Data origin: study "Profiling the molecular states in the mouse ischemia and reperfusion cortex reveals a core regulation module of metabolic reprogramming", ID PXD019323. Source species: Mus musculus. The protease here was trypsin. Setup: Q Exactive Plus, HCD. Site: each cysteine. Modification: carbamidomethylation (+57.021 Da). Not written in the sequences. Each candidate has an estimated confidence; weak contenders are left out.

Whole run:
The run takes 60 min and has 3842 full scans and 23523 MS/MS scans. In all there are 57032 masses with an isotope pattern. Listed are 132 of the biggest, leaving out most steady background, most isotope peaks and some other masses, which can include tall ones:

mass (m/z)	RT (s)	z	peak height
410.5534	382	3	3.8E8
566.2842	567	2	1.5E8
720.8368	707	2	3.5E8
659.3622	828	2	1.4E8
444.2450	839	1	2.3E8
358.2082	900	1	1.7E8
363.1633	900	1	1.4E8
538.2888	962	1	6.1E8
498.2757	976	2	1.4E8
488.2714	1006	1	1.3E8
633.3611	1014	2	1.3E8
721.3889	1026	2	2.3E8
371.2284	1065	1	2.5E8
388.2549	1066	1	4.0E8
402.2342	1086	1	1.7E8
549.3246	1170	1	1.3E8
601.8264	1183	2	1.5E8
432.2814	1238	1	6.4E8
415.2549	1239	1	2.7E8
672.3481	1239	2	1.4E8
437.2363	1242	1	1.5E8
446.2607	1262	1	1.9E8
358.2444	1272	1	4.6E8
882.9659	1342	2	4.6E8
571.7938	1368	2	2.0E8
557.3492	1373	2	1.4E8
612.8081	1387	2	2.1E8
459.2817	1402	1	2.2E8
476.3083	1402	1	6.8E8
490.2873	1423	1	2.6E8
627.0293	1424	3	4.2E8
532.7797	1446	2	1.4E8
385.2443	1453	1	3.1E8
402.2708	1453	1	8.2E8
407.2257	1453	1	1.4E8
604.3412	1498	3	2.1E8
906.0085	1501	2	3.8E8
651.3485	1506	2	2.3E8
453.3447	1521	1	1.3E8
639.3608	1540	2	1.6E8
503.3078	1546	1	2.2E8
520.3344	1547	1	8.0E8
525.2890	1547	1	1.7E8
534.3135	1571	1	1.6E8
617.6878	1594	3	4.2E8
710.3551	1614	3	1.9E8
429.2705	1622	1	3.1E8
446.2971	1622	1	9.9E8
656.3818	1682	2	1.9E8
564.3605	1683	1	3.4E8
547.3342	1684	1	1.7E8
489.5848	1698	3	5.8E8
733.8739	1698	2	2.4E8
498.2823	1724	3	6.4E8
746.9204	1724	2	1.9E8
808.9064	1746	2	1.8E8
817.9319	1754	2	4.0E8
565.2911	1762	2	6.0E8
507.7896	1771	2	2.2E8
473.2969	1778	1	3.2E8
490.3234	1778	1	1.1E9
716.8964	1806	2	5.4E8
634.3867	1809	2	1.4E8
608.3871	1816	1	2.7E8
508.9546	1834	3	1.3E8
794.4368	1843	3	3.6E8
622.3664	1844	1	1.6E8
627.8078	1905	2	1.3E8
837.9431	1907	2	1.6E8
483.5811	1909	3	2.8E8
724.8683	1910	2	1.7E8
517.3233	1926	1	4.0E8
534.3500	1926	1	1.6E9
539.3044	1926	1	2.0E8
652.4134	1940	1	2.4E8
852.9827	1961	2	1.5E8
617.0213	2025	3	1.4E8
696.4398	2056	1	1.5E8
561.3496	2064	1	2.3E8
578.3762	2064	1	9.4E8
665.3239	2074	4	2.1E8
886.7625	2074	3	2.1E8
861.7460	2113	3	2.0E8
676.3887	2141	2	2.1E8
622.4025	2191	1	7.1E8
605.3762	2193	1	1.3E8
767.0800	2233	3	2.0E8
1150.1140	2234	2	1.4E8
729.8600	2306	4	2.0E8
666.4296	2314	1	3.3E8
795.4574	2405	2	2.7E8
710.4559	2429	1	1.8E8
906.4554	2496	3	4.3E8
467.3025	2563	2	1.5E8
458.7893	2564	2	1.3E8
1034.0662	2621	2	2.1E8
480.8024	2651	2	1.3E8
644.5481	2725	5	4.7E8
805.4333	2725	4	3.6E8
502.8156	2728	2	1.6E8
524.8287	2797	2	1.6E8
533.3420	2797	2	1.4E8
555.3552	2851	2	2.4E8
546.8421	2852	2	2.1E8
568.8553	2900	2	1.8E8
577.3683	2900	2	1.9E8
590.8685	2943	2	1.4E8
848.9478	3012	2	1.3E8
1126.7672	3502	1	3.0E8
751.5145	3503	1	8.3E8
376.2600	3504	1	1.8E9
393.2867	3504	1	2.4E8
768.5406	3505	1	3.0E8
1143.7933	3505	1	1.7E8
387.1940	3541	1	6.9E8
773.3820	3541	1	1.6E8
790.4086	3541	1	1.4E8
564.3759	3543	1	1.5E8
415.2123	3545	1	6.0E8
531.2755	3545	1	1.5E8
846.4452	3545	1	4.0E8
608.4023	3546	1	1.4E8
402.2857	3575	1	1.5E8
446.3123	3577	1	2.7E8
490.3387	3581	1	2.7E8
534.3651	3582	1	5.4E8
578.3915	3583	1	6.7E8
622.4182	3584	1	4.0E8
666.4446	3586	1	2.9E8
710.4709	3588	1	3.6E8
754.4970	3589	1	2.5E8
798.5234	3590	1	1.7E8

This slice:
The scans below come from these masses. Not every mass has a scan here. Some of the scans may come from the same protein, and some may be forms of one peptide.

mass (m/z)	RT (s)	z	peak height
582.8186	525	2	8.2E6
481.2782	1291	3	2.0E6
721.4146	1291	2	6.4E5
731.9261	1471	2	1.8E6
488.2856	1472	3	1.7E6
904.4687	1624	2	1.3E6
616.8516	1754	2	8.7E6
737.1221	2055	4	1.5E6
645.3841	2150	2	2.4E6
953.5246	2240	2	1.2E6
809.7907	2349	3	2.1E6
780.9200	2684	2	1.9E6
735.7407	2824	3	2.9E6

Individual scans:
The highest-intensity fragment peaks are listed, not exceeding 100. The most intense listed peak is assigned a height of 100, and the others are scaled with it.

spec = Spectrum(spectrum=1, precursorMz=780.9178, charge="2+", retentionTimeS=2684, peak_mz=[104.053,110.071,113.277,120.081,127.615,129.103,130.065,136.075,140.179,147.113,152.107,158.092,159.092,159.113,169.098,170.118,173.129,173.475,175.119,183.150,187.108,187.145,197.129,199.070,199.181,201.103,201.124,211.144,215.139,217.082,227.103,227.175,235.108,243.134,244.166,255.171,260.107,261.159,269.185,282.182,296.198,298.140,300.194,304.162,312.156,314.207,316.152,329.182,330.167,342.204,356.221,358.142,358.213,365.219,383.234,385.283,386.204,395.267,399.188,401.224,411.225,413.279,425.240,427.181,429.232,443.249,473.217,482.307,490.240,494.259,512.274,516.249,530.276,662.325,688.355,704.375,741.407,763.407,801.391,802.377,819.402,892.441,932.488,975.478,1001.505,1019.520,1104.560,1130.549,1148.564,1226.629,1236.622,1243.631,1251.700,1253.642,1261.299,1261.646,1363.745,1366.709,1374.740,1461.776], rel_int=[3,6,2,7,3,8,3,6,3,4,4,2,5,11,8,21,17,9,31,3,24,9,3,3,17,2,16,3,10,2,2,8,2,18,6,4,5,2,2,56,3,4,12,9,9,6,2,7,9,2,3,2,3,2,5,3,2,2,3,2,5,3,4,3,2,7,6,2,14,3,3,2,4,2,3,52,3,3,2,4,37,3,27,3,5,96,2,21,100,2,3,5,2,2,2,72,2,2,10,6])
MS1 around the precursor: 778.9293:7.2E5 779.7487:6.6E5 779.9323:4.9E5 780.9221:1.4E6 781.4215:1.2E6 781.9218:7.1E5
First choice: VSILESLDK[+86.0368]WER, 0.90
Protein: cAMP-dependent protein kinase type I-alpha regulatory subunit (Prkar1a, Q9DBC7)
Fragment ions: y8 = 1148.564; y7 = 1019.520; y9 = 1261.646; b3-H2O = 282.182; y4 = 704.375; y5 = 819.402; y1 = 175.119; y6 = 932.488; b2 = 187.108; y8-H2O = 1130.549; internal LE = 243.134; internal SI-CO = 173.129; internal IL-CO = 199.181; internal SI = 201.124; y3 = 490.240; b3 = 300.194; a2 = 159.113; y10 = 1374.740; internal LE-CO = 215.139; y2 = 304.162; internal DK[+86.0368] = 330.167; internal IL = 227.175; b2-H2O = 169.098; internal LDK[+86.0368] = 443.249; internal SIL = 314.207; y11 = 1461.776; y3-NH3 = 473.217; y7-H2O = 1001.505; y9-H2O = 1243.631; W immonium = 159.092; internal SLD-H2O = 298.140; y5-NH3 = 802.377; internal SIL-H2O = 296.198; internal ES-H2O = 199.070; a4 = 385.283; b4 = 413.279; internal ILE = 356.221; y1-NH3 = 158.092; b4-H2O = 395.267; internal DK[+86.0368]W = 516.249; internal ES = 217.082; y5-H2O = 801.391; internal SLD = 316.152

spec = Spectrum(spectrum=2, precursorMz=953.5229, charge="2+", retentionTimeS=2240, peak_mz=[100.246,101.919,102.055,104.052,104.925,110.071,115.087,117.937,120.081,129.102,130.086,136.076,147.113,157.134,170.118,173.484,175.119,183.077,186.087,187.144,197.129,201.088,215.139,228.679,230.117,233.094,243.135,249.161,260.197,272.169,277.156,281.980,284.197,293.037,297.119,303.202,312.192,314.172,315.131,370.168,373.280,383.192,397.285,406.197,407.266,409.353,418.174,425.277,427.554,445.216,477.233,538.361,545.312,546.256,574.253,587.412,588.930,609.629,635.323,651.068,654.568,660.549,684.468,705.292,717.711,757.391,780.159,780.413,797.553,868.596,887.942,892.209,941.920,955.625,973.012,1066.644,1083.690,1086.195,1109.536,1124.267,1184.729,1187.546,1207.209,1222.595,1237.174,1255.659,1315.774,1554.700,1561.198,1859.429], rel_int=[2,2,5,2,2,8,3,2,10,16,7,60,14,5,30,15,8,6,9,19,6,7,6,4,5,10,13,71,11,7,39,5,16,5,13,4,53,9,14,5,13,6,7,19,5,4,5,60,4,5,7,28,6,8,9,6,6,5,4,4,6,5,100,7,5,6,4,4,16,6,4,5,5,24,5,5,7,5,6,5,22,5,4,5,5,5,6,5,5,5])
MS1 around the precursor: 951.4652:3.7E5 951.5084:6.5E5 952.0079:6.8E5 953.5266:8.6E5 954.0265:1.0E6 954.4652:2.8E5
First choice: YLEANMTQSALPK[+86.0368]IIK, 0.90
Protein: Obg-like ATPase 1 (Ola1, Q9CZ30)
Fragment ions: y5 = 684.468; a2 = 249.161; Y immonium = 136.076; internal LPK[+86.0368] = 425.277; internal PK[+86.0368] = 312.192; b2 = 277.156; internal LPK[+86.0368]I = 538.361; y8 = 955.625; y10 = 1184.729; b3 = 406.197; y1-H2O = 129.102; y6 = 797.553; internal PK[+86.0368]-CO = 284.197; internal EAN = 315.131; y1 = 147.113; y3 = 373.280; internal LE = 243.135; internal EAN-H2O = 297.119; y2 = 260.197; internal MT = 233.094; internal AN = 186.087; internal LEA = 314.172; b5-NH3 = 574.253; y1-NH3 = 130.086; b4 = 477.233; internal EA = 201.088; b6-NH3 = 705.292; y9 = 1083.690; y4 = 587.412; y7 = 868.596; internal LE-CO = 215.139; y11 = 1315.774; internal EA-H2O = 183.077; internal TQ = 230.117; y9-NH3 = 1066.644; b11 = 1222.595; E immonium = 102.055; internal ANMT = 418.174; M immonium = 104.052

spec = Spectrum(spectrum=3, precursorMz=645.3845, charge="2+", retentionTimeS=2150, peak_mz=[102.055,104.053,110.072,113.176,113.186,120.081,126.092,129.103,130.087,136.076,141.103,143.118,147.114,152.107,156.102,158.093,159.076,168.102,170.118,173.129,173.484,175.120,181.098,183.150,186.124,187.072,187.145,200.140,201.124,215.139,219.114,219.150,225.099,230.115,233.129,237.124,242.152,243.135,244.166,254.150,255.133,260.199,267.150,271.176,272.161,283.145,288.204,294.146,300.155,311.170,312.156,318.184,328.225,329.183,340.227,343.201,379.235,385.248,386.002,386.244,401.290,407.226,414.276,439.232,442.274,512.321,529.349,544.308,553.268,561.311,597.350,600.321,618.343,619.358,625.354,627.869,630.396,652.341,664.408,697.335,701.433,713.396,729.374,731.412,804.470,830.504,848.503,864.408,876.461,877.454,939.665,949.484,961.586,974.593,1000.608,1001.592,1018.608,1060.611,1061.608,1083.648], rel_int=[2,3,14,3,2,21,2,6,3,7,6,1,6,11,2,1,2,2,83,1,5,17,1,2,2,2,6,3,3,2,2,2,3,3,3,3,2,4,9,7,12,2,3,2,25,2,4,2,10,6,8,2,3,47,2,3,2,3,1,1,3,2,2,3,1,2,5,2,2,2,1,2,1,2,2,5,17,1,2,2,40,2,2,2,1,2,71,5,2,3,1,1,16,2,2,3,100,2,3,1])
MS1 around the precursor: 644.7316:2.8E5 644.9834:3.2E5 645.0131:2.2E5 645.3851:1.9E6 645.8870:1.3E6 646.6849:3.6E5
First choice: GK[+86.0368]GLFATQLIR, 0.90
Protein: Protein-lysine N-trimethyltransferase SMYD5 (Smyd5, Q3TYX3)
Fragment ions: y9 = 1018.608; y7 = 848.503; b3 = 329.183; y6 = 701.433; b2 = 272.161; F immonium = 120.081; y1 = 175.120; y5 = 630.396; y8 = 961.586; b2-NH3 = 255.133; a2 = 244.166; b3-NH3 = 312.156; b2-H2O = 254.150; b3-H2O = 311.170; y4 = 529.349; y2 = 288.204; internal K[+86.0368]GL = 385.248; y3 = 401.290; internal TQL = 343.201; internal TQ = 230.115; y4-NH3 = 512.321; internal GLF = 318.184; internal FA = 219.114; internal QL = 242.152; y2-NH3 = 271.176; y1-NH3 = 158.093

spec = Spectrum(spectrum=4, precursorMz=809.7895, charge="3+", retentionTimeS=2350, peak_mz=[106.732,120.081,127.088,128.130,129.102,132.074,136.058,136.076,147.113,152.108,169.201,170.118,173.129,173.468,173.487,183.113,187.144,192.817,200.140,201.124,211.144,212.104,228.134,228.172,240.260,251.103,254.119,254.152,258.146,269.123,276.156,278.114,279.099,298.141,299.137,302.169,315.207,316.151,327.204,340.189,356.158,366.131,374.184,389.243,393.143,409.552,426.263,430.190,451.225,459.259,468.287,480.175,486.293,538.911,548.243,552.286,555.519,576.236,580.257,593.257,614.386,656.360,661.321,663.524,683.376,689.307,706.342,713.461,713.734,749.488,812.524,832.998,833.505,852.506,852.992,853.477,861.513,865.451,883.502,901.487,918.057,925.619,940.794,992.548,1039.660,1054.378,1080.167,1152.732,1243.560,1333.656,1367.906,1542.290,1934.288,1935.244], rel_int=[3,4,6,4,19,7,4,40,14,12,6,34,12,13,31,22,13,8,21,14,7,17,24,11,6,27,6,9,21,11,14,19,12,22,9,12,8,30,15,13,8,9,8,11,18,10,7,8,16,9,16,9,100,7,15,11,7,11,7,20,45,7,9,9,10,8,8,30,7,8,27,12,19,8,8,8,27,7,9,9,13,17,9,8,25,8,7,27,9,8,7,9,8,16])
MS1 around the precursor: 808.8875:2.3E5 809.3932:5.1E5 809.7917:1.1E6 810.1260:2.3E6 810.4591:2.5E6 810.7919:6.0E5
First choice: LSDYNIGPNSK[+86.0368]LNLVVKPLEK, 0.85
Protein: Ubiquitin-like protein 4A (Ubl4a, P21126)
Fragment ions: y4 = 486.293; y5 = 614.386; Y immonium = 136.076; y6 = 713.461; b3 = 316.151; y10 = 1152.732; y7 = 812.524; y15 2+ = 861.513; internal DY-CO = 251.103; y9 = 1039.660; internal NI = 228.134; b3-H2O = 298.141; b2-H2O = 183.113; y2-H2O = 258.146; internal NI-CO = 200.140; b5 = 593.257; internal YN = 278.114; y14 2+ iso1 = 833.505; y1-H2O = 129.102; internal DYN = 393.143; internal PN = 212.104; y8 = 925.619; y4-H2O = 468.287; internal NLV = 327.204; b2 = 201.124; y2 = 276.156; y1 = 147.113; internal PLE = 340.189; y16 2+ = 918.057; internal DY = 279.099; internal SK[+86.0368] = 302.169; y14 2+ = 832.998; a2 = 173.129; y3 = 389.243; internal GPN = 269.123; internal VK = 228.172; b5-NH3 = 576.236; internal SDYN = 480.175; internal PNS = 299.137; internal SDY = 366.131; y15-NH3 2+ = 852.992; y15-H2O 2+ = 852.506; internal GPNS = 356.158; b6 = 706.342; b6-NH3 = 689.307; internal PL = 211.144

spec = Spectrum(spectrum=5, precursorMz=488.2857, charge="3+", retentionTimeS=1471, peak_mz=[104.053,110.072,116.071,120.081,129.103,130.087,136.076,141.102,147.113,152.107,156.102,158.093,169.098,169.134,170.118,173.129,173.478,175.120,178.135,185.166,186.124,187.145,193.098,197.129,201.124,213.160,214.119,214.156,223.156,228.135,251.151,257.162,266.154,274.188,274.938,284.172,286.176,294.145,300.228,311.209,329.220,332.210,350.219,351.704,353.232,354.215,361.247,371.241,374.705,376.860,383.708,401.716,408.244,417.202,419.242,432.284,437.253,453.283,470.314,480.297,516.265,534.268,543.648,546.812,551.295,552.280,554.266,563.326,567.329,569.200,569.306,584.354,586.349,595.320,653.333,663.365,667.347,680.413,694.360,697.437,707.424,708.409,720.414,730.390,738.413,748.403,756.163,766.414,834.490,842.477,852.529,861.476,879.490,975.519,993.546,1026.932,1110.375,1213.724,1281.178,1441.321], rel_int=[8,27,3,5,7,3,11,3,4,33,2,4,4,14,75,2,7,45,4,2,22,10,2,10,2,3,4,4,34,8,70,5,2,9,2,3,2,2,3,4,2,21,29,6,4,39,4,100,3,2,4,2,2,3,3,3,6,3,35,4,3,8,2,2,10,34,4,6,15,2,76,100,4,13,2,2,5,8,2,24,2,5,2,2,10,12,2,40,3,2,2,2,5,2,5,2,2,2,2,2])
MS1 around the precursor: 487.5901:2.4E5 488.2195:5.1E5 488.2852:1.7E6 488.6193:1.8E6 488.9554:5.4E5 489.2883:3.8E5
First choice: HLVSDK[+86.0368]LNVPVR, 0.90
Protein: Ubiquitin-like protein 4A (Ubl4a, P21126)
Fragment ions: y5 = 584.354; y3 = 371.241; b2 = 251.151; y1 = 175.120; b6 = 766.414; y3-NH3 = 354.215; y4 = 470.314; a2 = 223.156; b5 = 552.280; b3 = 350.219; H immonium = 110.072; y6 = 697.437; y3 2+ = 186.124; b3-H2O = 332.210; y5-NH3 = 567.329; internal VP-CO = 169.134; b6-H2O = 748.403; a6 = 738.413; internal VP = 197.129; y2 = 274.188; y6-NH3 = 680.413; internal LN = 228.135; b5-H2O = 534.268; b4 = 437.253; b7 = 879.490; b8 = 993.546; y2-NH3 = 257.162; y1-NH3 = 158.093; y3-H2O = 353.232; internal NV = 214.119; b6 2+ = 383.708; b4-H2O = 419.242; y4-NH3 = 453.283; internal VSDK[+86.0368] = 516.265; internal LV = 213.160; b6-H2O 2+ = 374.705; internal SDK[+86.0368] = 417.202; internal LV-CO = 185.166; b9 2+ = 546.812; b8-H2O = 975.519

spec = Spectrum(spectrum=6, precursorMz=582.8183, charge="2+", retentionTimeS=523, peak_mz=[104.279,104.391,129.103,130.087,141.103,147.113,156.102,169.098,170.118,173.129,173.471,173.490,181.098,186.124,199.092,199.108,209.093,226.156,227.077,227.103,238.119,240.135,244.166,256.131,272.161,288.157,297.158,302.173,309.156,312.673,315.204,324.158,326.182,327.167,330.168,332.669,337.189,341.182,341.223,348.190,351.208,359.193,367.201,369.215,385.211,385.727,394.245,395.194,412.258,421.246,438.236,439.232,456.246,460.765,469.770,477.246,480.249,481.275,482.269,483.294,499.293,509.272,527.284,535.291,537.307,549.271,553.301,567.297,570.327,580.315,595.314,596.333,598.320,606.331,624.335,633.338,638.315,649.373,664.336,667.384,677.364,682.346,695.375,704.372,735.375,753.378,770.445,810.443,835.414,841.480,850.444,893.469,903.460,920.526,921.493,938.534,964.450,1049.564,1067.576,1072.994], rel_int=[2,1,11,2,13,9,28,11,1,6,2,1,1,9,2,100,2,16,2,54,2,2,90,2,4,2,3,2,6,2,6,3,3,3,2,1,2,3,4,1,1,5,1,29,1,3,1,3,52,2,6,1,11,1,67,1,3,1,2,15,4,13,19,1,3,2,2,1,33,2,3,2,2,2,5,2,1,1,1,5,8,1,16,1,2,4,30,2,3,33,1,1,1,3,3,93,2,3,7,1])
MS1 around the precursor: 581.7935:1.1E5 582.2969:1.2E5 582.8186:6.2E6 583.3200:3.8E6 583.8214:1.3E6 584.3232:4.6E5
First choice: PEPAK[+72.0211]SAPAPK, 0.90
Protein: Histone H2B type 1-C/E/G (H2bc4, Q6ZWY9) (or a close relative)
Fragment ions: a2 = 199.108; y9 = 938.534; y2 = 244.166; y9 2+ = 469.770; b2 = 227.103; y4 = 412.258; y6 = 570.327; y8 = 841.480; y7 = 770.445; internal PAK[+72.0211] = 369.215; internal PAK[+72.0211]SA = 527.284; y2-H2O = 226.156; y5 = 483.294; internal PA-CO = 141.103; internal PA = 169.098; y1-H2O = 129.103; internal PAK[+72.0211]S = 456.246; y1 = 147.113; y10 = 1067.576; y3 = 315.204; internal AK[+72.0211]S = 359.193; internal PAK[+72.0211]SAP = 624.335; b7 = 753.378; internal AK[+72.0211] = 272.161; b5 = 595.314; y7 2+ = 385.727; y10-H2O = 1049.564; b3 = 324.158; b4 = 395.194; y9-H2O = 920.526; internal SAPA = 327.167; internal AK[+72.0211]S-H2O = 341.182; y1-NH3 = 130.087; y8 2+ = 421.246; internal K[+72.0211]S = 288.157; internal SAP = 256.131; y6-NH3 = 553.301; b2-H2O = 209.093; b7-H2O = 735.375; internal APAP = 337.189; internal SAP-H2O = 238.119; internal APA = 240.135; b9-H2O = 903.460; a4 = 367.201; y9-H2O 2+ = 460.765; b6 = 682.346; b6-H2O 2+ = 332.669; b6-H2O = 664.336; y4-H2O = 394.245

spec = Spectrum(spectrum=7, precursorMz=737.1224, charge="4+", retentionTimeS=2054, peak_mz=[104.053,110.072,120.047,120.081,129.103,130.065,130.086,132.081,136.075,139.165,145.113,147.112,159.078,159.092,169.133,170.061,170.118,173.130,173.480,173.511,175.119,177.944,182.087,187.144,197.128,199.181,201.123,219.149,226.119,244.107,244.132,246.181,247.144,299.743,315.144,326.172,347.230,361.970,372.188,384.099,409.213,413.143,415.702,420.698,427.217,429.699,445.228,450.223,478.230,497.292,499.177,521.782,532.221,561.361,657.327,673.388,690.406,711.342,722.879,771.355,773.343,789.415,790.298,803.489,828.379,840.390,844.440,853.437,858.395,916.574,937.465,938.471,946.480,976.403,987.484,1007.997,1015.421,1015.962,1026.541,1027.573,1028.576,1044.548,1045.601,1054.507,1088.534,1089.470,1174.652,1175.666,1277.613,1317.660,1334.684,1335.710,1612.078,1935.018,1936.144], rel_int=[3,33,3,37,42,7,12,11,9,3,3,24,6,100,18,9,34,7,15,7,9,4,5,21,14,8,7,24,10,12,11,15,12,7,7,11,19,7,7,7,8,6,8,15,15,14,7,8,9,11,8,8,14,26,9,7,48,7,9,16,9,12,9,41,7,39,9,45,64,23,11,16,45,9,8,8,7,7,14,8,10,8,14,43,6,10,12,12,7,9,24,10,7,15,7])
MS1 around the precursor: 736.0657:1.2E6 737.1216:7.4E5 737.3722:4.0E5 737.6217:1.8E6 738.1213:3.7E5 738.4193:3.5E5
First choice: FVIHCNSPVWGADKCEELLEK[+86.0368]TVK, 0.90
Protein: Core histone macro-H2A.1 (Macroh2a1, Q9QZQ8)
Fragment ions: W immonium = 159.092; b7 = 858.395; y5 = 690.406; y15 2+ = 946.480; y14 2+ = 853.437; b9 = 1054.507; y1-H2O = 129.103; y6 = 803.489; b7-H2O = 840.390; F immonium = 120.081; H immonium = 110.072; y4 = 561.361; y10 = 1334.684; y1 = 147.112; a2 = 219.149; y7 = 916.574; y3 = 347.230; internal PV-CO = 169.133; b6 = 771.355; y2 = 246.181; internal EK[+86.0368]T-H2O = 427.217; b7-H2O 2+ = 420.698; internal PV = 197.128; b7 2+ = 429.699; y8 = 1045.601; b2 = 247.144; y9 = 1174.652; y12 2+ = 789.415; internal WG = 244.107; y1-NH3 = 130.086; b4 = 497.292; internal DK = 244.132; y15-H2O 2+ = 937.465; y8-NH3 = 1028.576; y11-H2O 2+ = 722.879; y14-H2O 2+ = 844.440; b8 2+ = 478.230; y10-NH3 = 1317.660; b5 = 657.327; y16-NH3 2+ = 987.484; y17 2+ = 1044.548; internal WGA = 315.144; internal GADK = 372.188; internal EK[+86.0368]T = 445.228; internal TV = 201.123; y5-NH3 = 673.388; internal TV-CO = 173.130

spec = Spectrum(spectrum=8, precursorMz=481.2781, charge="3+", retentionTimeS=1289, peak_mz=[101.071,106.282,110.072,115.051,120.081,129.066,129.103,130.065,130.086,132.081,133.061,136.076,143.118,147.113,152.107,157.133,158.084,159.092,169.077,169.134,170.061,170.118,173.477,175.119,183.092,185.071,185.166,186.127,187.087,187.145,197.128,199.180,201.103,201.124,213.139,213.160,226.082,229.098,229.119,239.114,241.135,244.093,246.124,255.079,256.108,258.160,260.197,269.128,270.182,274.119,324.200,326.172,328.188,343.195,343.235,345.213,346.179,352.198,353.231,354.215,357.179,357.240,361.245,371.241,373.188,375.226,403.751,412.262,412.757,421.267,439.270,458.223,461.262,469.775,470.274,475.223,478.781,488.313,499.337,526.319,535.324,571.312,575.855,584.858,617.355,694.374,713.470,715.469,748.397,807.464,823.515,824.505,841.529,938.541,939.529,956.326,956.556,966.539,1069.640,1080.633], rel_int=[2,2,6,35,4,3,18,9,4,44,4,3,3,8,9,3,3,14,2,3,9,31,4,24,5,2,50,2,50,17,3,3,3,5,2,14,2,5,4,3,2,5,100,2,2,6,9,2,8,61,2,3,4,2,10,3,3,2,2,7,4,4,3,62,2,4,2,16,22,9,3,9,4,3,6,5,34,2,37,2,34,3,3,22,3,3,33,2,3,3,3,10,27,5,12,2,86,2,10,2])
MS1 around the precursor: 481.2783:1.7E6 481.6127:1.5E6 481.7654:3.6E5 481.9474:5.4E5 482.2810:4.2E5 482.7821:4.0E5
First choice: SWVIDQK[+86.0368]KPVR, 0.90
Protein: Obg-like ATPase 1 (Ola1, Q9CZ30)
Fragment ions: a2 = 246.124; y7 = 956.556; y3 = 371.241; b2 = 274.119; internal VI-CO = 185.166; y4 = 499.337; y7 2+ = 478.781; y8 2+ = 535.324; y5 = 713.470; y6 = 841.529; y1 = 175.119; y9 2+ = 584.858; y6-NH3 2+ = 412.757; W immonium = 159.092; internal VI = 213.160; y7-NH3 = 939.529; internal K[+86.0368]K = 343.235; y6-NH3 = 824.505; y8 = 1069.640; internal DQK[+86.0368] = 458.223; y6 2+ = 421.267; y3-NH3 = 354.215; internal DQ = 244.093; internal ID-CO = 201.124; y7-H2O = 938.541; internal VID = 328.188; internal ID = 229.119; y5 2+ = 357.240; internal IDQ = 357.179; internal IDQK[+86.0368] = 571.312; y7-H2O 2+ = 469.775; internal PV-CO = 169.134; y9-H2O 2+ = 575.855; internal PV = 197.128; y8-H2O 2+ = 526.319; b3 = 373.188; b2-H2O = 256.108; Q immonium = 101.071; y3-H2O = 353.231; y3 2+ = 186.127

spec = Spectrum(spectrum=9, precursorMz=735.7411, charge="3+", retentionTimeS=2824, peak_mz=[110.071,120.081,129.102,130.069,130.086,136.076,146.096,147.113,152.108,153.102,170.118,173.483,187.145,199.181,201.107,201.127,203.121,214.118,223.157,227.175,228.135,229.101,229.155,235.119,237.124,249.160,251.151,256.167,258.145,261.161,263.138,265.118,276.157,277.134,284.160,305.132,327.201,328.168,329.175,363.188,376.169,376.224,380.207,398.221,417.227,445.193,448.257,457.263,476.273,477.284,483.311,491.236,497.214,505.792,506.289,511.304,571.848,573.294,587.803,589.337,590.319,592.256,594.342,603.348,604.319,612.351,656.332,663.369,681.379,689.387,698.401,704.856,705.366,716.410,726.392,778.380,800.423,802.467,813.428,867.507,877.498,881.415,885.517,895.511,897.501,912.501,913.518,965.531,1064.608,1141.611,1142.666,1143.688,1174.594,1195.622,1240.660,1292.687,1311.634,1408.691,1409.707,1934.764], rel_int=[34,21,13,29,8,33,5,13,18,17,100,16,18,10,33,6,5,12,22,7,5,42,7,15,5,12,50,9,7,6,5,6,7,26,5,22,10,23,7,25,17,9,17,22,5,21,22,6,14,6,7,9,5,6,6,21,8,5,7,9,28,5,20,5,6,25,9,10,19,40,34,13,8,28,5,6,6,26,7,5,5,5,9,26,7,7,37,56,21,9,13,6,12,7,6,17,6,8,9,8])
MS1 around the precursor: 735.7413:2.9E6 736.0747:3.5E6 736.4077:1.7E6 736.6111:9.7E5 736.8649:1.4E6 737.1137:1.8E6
First choice: HLFLTSK[+86.0368]PMVYLVNLSEK, 0.90
Protein: Obg-like ATPase 1 (Ola1, Q9CZ30)
Fragment ions: y8 = 965.531; b2 = 251.151; internal PM = 229.101; y6 = 689.387; b7 = 913.518; H immonium = 110.071; internal PM-CO = 201.107; Y immonium = 136.076; y2-NH3 2+ = 130.069; y5 = 590.319; y7 = 802.467; b7-H2O = 895.511; y3 = 363.188; b5 = 612.351; internal PMV = 328.168; a2 = 223.157; b3 = 398.221; b7-H2O 2+ = 448.257; F immonium = 120.081; y9 = 1064.608; b4 = 511.304; b5-H2O = 594.342; b6-H2O = 681.379; y11 = 1292.687; b3-H2O = 380.207; y4 = 476.273; y1-H2O = 129.102; y1 = 147.113; internal VN = 214.118; internal LVN = 327.201; internal PMVY = 491.236; b9 = 1141.611; internal VYL = 376.224; a7 = 885.517; y1-NH3 = 130.086; a4 = 483.311; y2-H2O = 258.145; y2 = 276.157; b8 2+ iso1 = 506.289; b8 2+ = 505.792; b7 2+ = 457.263; internal LF = 261.161; b10 = 1240.660; internal PMVYL = 604.319; y5-NH3 = 573.294; internal NL = 228.135; internal VY = 263.138

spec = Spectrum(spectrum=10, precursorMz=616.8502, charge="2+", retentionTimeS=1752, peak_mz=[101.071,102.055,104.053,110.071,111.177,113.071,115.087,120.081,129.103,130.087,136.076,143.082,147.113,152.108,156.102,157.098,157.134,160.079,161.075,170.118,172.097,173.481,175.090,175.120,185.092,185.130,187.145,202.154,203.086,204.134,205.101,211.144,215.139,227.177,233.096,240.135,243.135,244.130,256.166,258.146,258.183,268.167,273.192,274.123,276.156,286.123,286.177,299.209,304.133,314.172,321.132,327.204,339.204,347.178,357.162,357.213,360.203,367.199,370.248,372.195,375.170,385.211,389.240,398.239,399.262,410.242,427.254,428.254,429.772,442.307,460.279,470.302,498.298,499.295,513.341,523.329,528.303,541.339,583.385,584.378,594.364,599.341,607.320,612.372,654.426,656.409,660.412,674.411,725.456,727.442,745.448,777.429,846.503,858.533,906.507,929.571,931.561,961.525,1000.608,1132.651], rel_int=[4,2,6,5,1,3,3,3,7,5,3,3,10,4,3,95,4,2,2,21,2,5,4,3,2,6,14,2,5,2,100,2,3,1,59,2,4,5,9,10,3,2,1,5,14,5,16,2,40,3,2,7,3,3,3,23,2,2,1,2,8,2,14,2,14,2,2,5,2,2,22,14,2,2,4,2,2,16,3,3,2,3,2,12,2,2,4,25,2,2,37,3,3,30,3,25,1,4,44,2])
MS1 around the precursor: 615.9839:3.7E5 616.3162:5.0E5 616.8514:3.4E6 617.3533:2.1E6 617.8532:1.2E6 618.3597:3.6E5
First choice: TMAALAK[+86.0368]AIEK, 0.90
Protein: cAMP-dependent protein kinase type I-alpha regulatory subunit (Prkar1a, Q9DBC7)
Fragment ions: a2 = 205.101; b2 = 233.096; y9 = 1000.608; b3 = 304.133; y6 = 745.448; y7 = 858.533; y5 = 674.411; y8 = 929.571; internal AK[+86.0368]A = 357.213; y4 = 460.279; internal AK[+86.0368] = 286.177; internal ALAK[+86.0368] = 470.302; y2 = 276.156; internal LAK[+86.0368] = 399.262; y3 = 389.240; y2-H2O = 258.146; y1 = 147.113; internal AAL = 256.166; b4 = 375.170; internal AALA = 327.204; y1-H2O = 129.103; M immonium = 104.053; internal AL = 185.130; y1-NH3 = 130.087; b3-H2O = 286.123; internal MAA = 274.123; internal MA = 203.086; internal AL-CO = 157.134; internal MA-CO = 175.090; internal IE = 243.135; internal AK[+86.0368]-CO = 258.183; internal IE-CO = 215.139; internal AIE = 314.172; b4-H2O = 357.162; internal AA = 143.082; a4 = 347.178; internal AA-CO = 115.087; y7 2+ = 429.772; y6-H2O = 727.442; internal K[+86.0368]AIE = 528.303; E immonium = 102.055

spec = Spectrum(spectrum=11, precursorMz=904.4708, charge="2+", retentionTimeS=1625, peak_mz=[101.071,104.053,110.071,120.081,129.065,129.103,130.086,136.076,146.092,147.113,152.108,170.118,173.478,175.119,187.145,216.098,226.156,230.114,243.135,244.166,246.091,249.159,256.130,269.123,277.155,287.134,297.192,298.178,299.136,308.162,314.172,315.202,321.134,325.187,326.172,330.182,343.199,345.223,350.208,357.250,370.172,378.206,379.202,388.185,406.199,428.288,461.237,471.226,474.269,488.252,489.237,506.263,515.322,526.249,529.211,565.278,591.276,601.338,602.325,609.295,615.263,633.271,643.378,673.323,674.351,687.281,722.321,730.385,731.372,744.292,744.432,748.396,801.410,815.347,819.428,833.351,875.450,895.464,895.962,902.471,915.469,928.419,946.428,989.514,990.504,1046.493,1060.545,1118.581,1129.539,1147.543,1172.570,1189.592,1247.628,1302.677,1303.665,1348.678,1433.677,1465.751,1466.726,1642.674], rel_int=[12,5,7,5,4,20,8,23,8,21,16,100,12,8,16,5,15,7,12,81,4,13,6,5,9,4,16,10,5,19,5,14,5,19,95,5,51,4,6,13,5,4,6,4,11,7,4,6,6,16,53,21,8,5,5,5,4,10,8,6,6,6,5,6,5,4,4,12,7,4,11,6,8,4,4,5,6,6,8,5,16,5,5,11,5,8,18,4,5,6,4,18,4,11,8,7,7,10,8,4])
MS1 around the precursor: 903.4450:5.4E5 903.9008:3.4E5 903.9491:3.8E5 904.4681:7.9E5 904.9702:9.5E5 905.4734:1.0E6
First choice: QK[+86.0368]YLEANMTQSALPK, 0.90
Protein: Obg-like ATPase 1 (Ola1, Q9CZ30)
Fragment ions: b2-NH3 = 326.172; y2 = 244.166; b3-NH3 = 489.237; b2 = 343.199; Y immonium = 136.076; y1 = 147.113; b3 = 506.263; y1-H2O = 129.103; b2-H2O = 325.187; y11 = 1189.592; y10 = 1060.545; b3-H2O = 488.252; b7-H2O = 915.469; y2-H2O = 226.156; a2 = 315.202; internal YL-CO = 249.159; y3 = 357.250; a1 = 101.071; b5-H2O = 730.385; internal LE = 243.135; y7 = 744.432; y12 = 1302.677; y9 = 989.514; internal YLE = 406.199; y13 = 1465.751; b4-H2O = 601.338; internal YL = 277.155; y5 = 515.322; y1-NH3 = 130.086; b4-NH3 = 602.325; b6-H2O = 801.410; b8-H2O = 1046.493; parent-NH3 2+ = 895.962; internal TQ = 230.114; y4 = 428.288; b12-H2O = 1433.677; b9-H2O = 1147.543; internal K[+86.0368]Y-CO = 350.208; parent-H2O 2+ = 895.464; b5 = 748.396; y6 = 643.378; internal QS = 216.098; M immonium = 104.053; internal QSA-H2O = 269.123; internal LEA = 314.172; internal K[+86.0368]Y = 378.206; b6 = 819.428; y11-NH3 = 1172.570; internal TQSA = 388.185; internal QSA = 287.134; internal NM = 246.091

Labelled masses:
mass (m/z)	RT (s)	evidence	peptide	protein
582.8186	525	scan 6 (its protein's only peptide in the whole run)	PEPAK[+72.0211]SAPAPK	H2bc4 (or a close relative) (rests on one peptide)
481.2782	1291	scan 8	SWVIDQK[+86.0368]KPVR	Ola1
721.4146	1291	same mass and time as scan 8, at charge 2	SWVIDQK[+86.0368]KPVR	Ola1
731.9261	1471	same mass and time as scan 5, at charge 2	HLVSDK[+86.0368]LNVPVR	Ubl4a
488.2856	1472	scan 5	HLVSDK[+86.0368]LNVPVR	Ubl4a
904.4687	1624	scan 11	QK[+86.0368]YLEANMTQSALPK	Ola1
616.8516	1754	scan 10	TMAALAK[+86.0368]AIEK	Prkar1a
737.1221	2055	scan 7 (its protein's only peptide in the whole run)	FVIHCNSPVWGADKCEELLEK[+86.0368]TVK	Macroh2a1 (rests on one peptide)
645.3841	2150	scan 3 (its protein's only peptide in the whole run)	GK[+86.0368]GLFATQLIR	Smyd5 (rests on one peptide)
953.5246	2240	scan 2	YLEANMTQSALPK[+86.0368]IIK	Ola1
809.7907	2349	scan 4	LSDYNIGPNSK[+86.0368]LNLVVKPLEK	Ubl4a
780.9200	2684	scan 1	VSILESLDK[+86.0368]WER	Prkar1a
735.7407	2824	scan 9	HLFLTSK[+86.0368]PMVYLVNLSEK	Ola1

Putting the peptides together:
- Scans 1 and 10: 2 peptides of cAMP-dependent protein kinase type I-alpha regulatory subunit (Prkar1a, Q9DBC7). These scans cover residues 124-134 and 253-264 of its 381 residues.
- Scans 2, 8, 9 and 11: 4 peptides of Obg-like ATPase 1 (Ola1, Q9CZ30). These scans cover residues 191-201, 217-234 and 280-297 of its 396 residues.
- Scans 4 and 5: 2 peptides of Ubiquitin-like protein 4A (Ubl4a, P21126). These scans cover residues 28-39 and 56-76 of its 157 residues.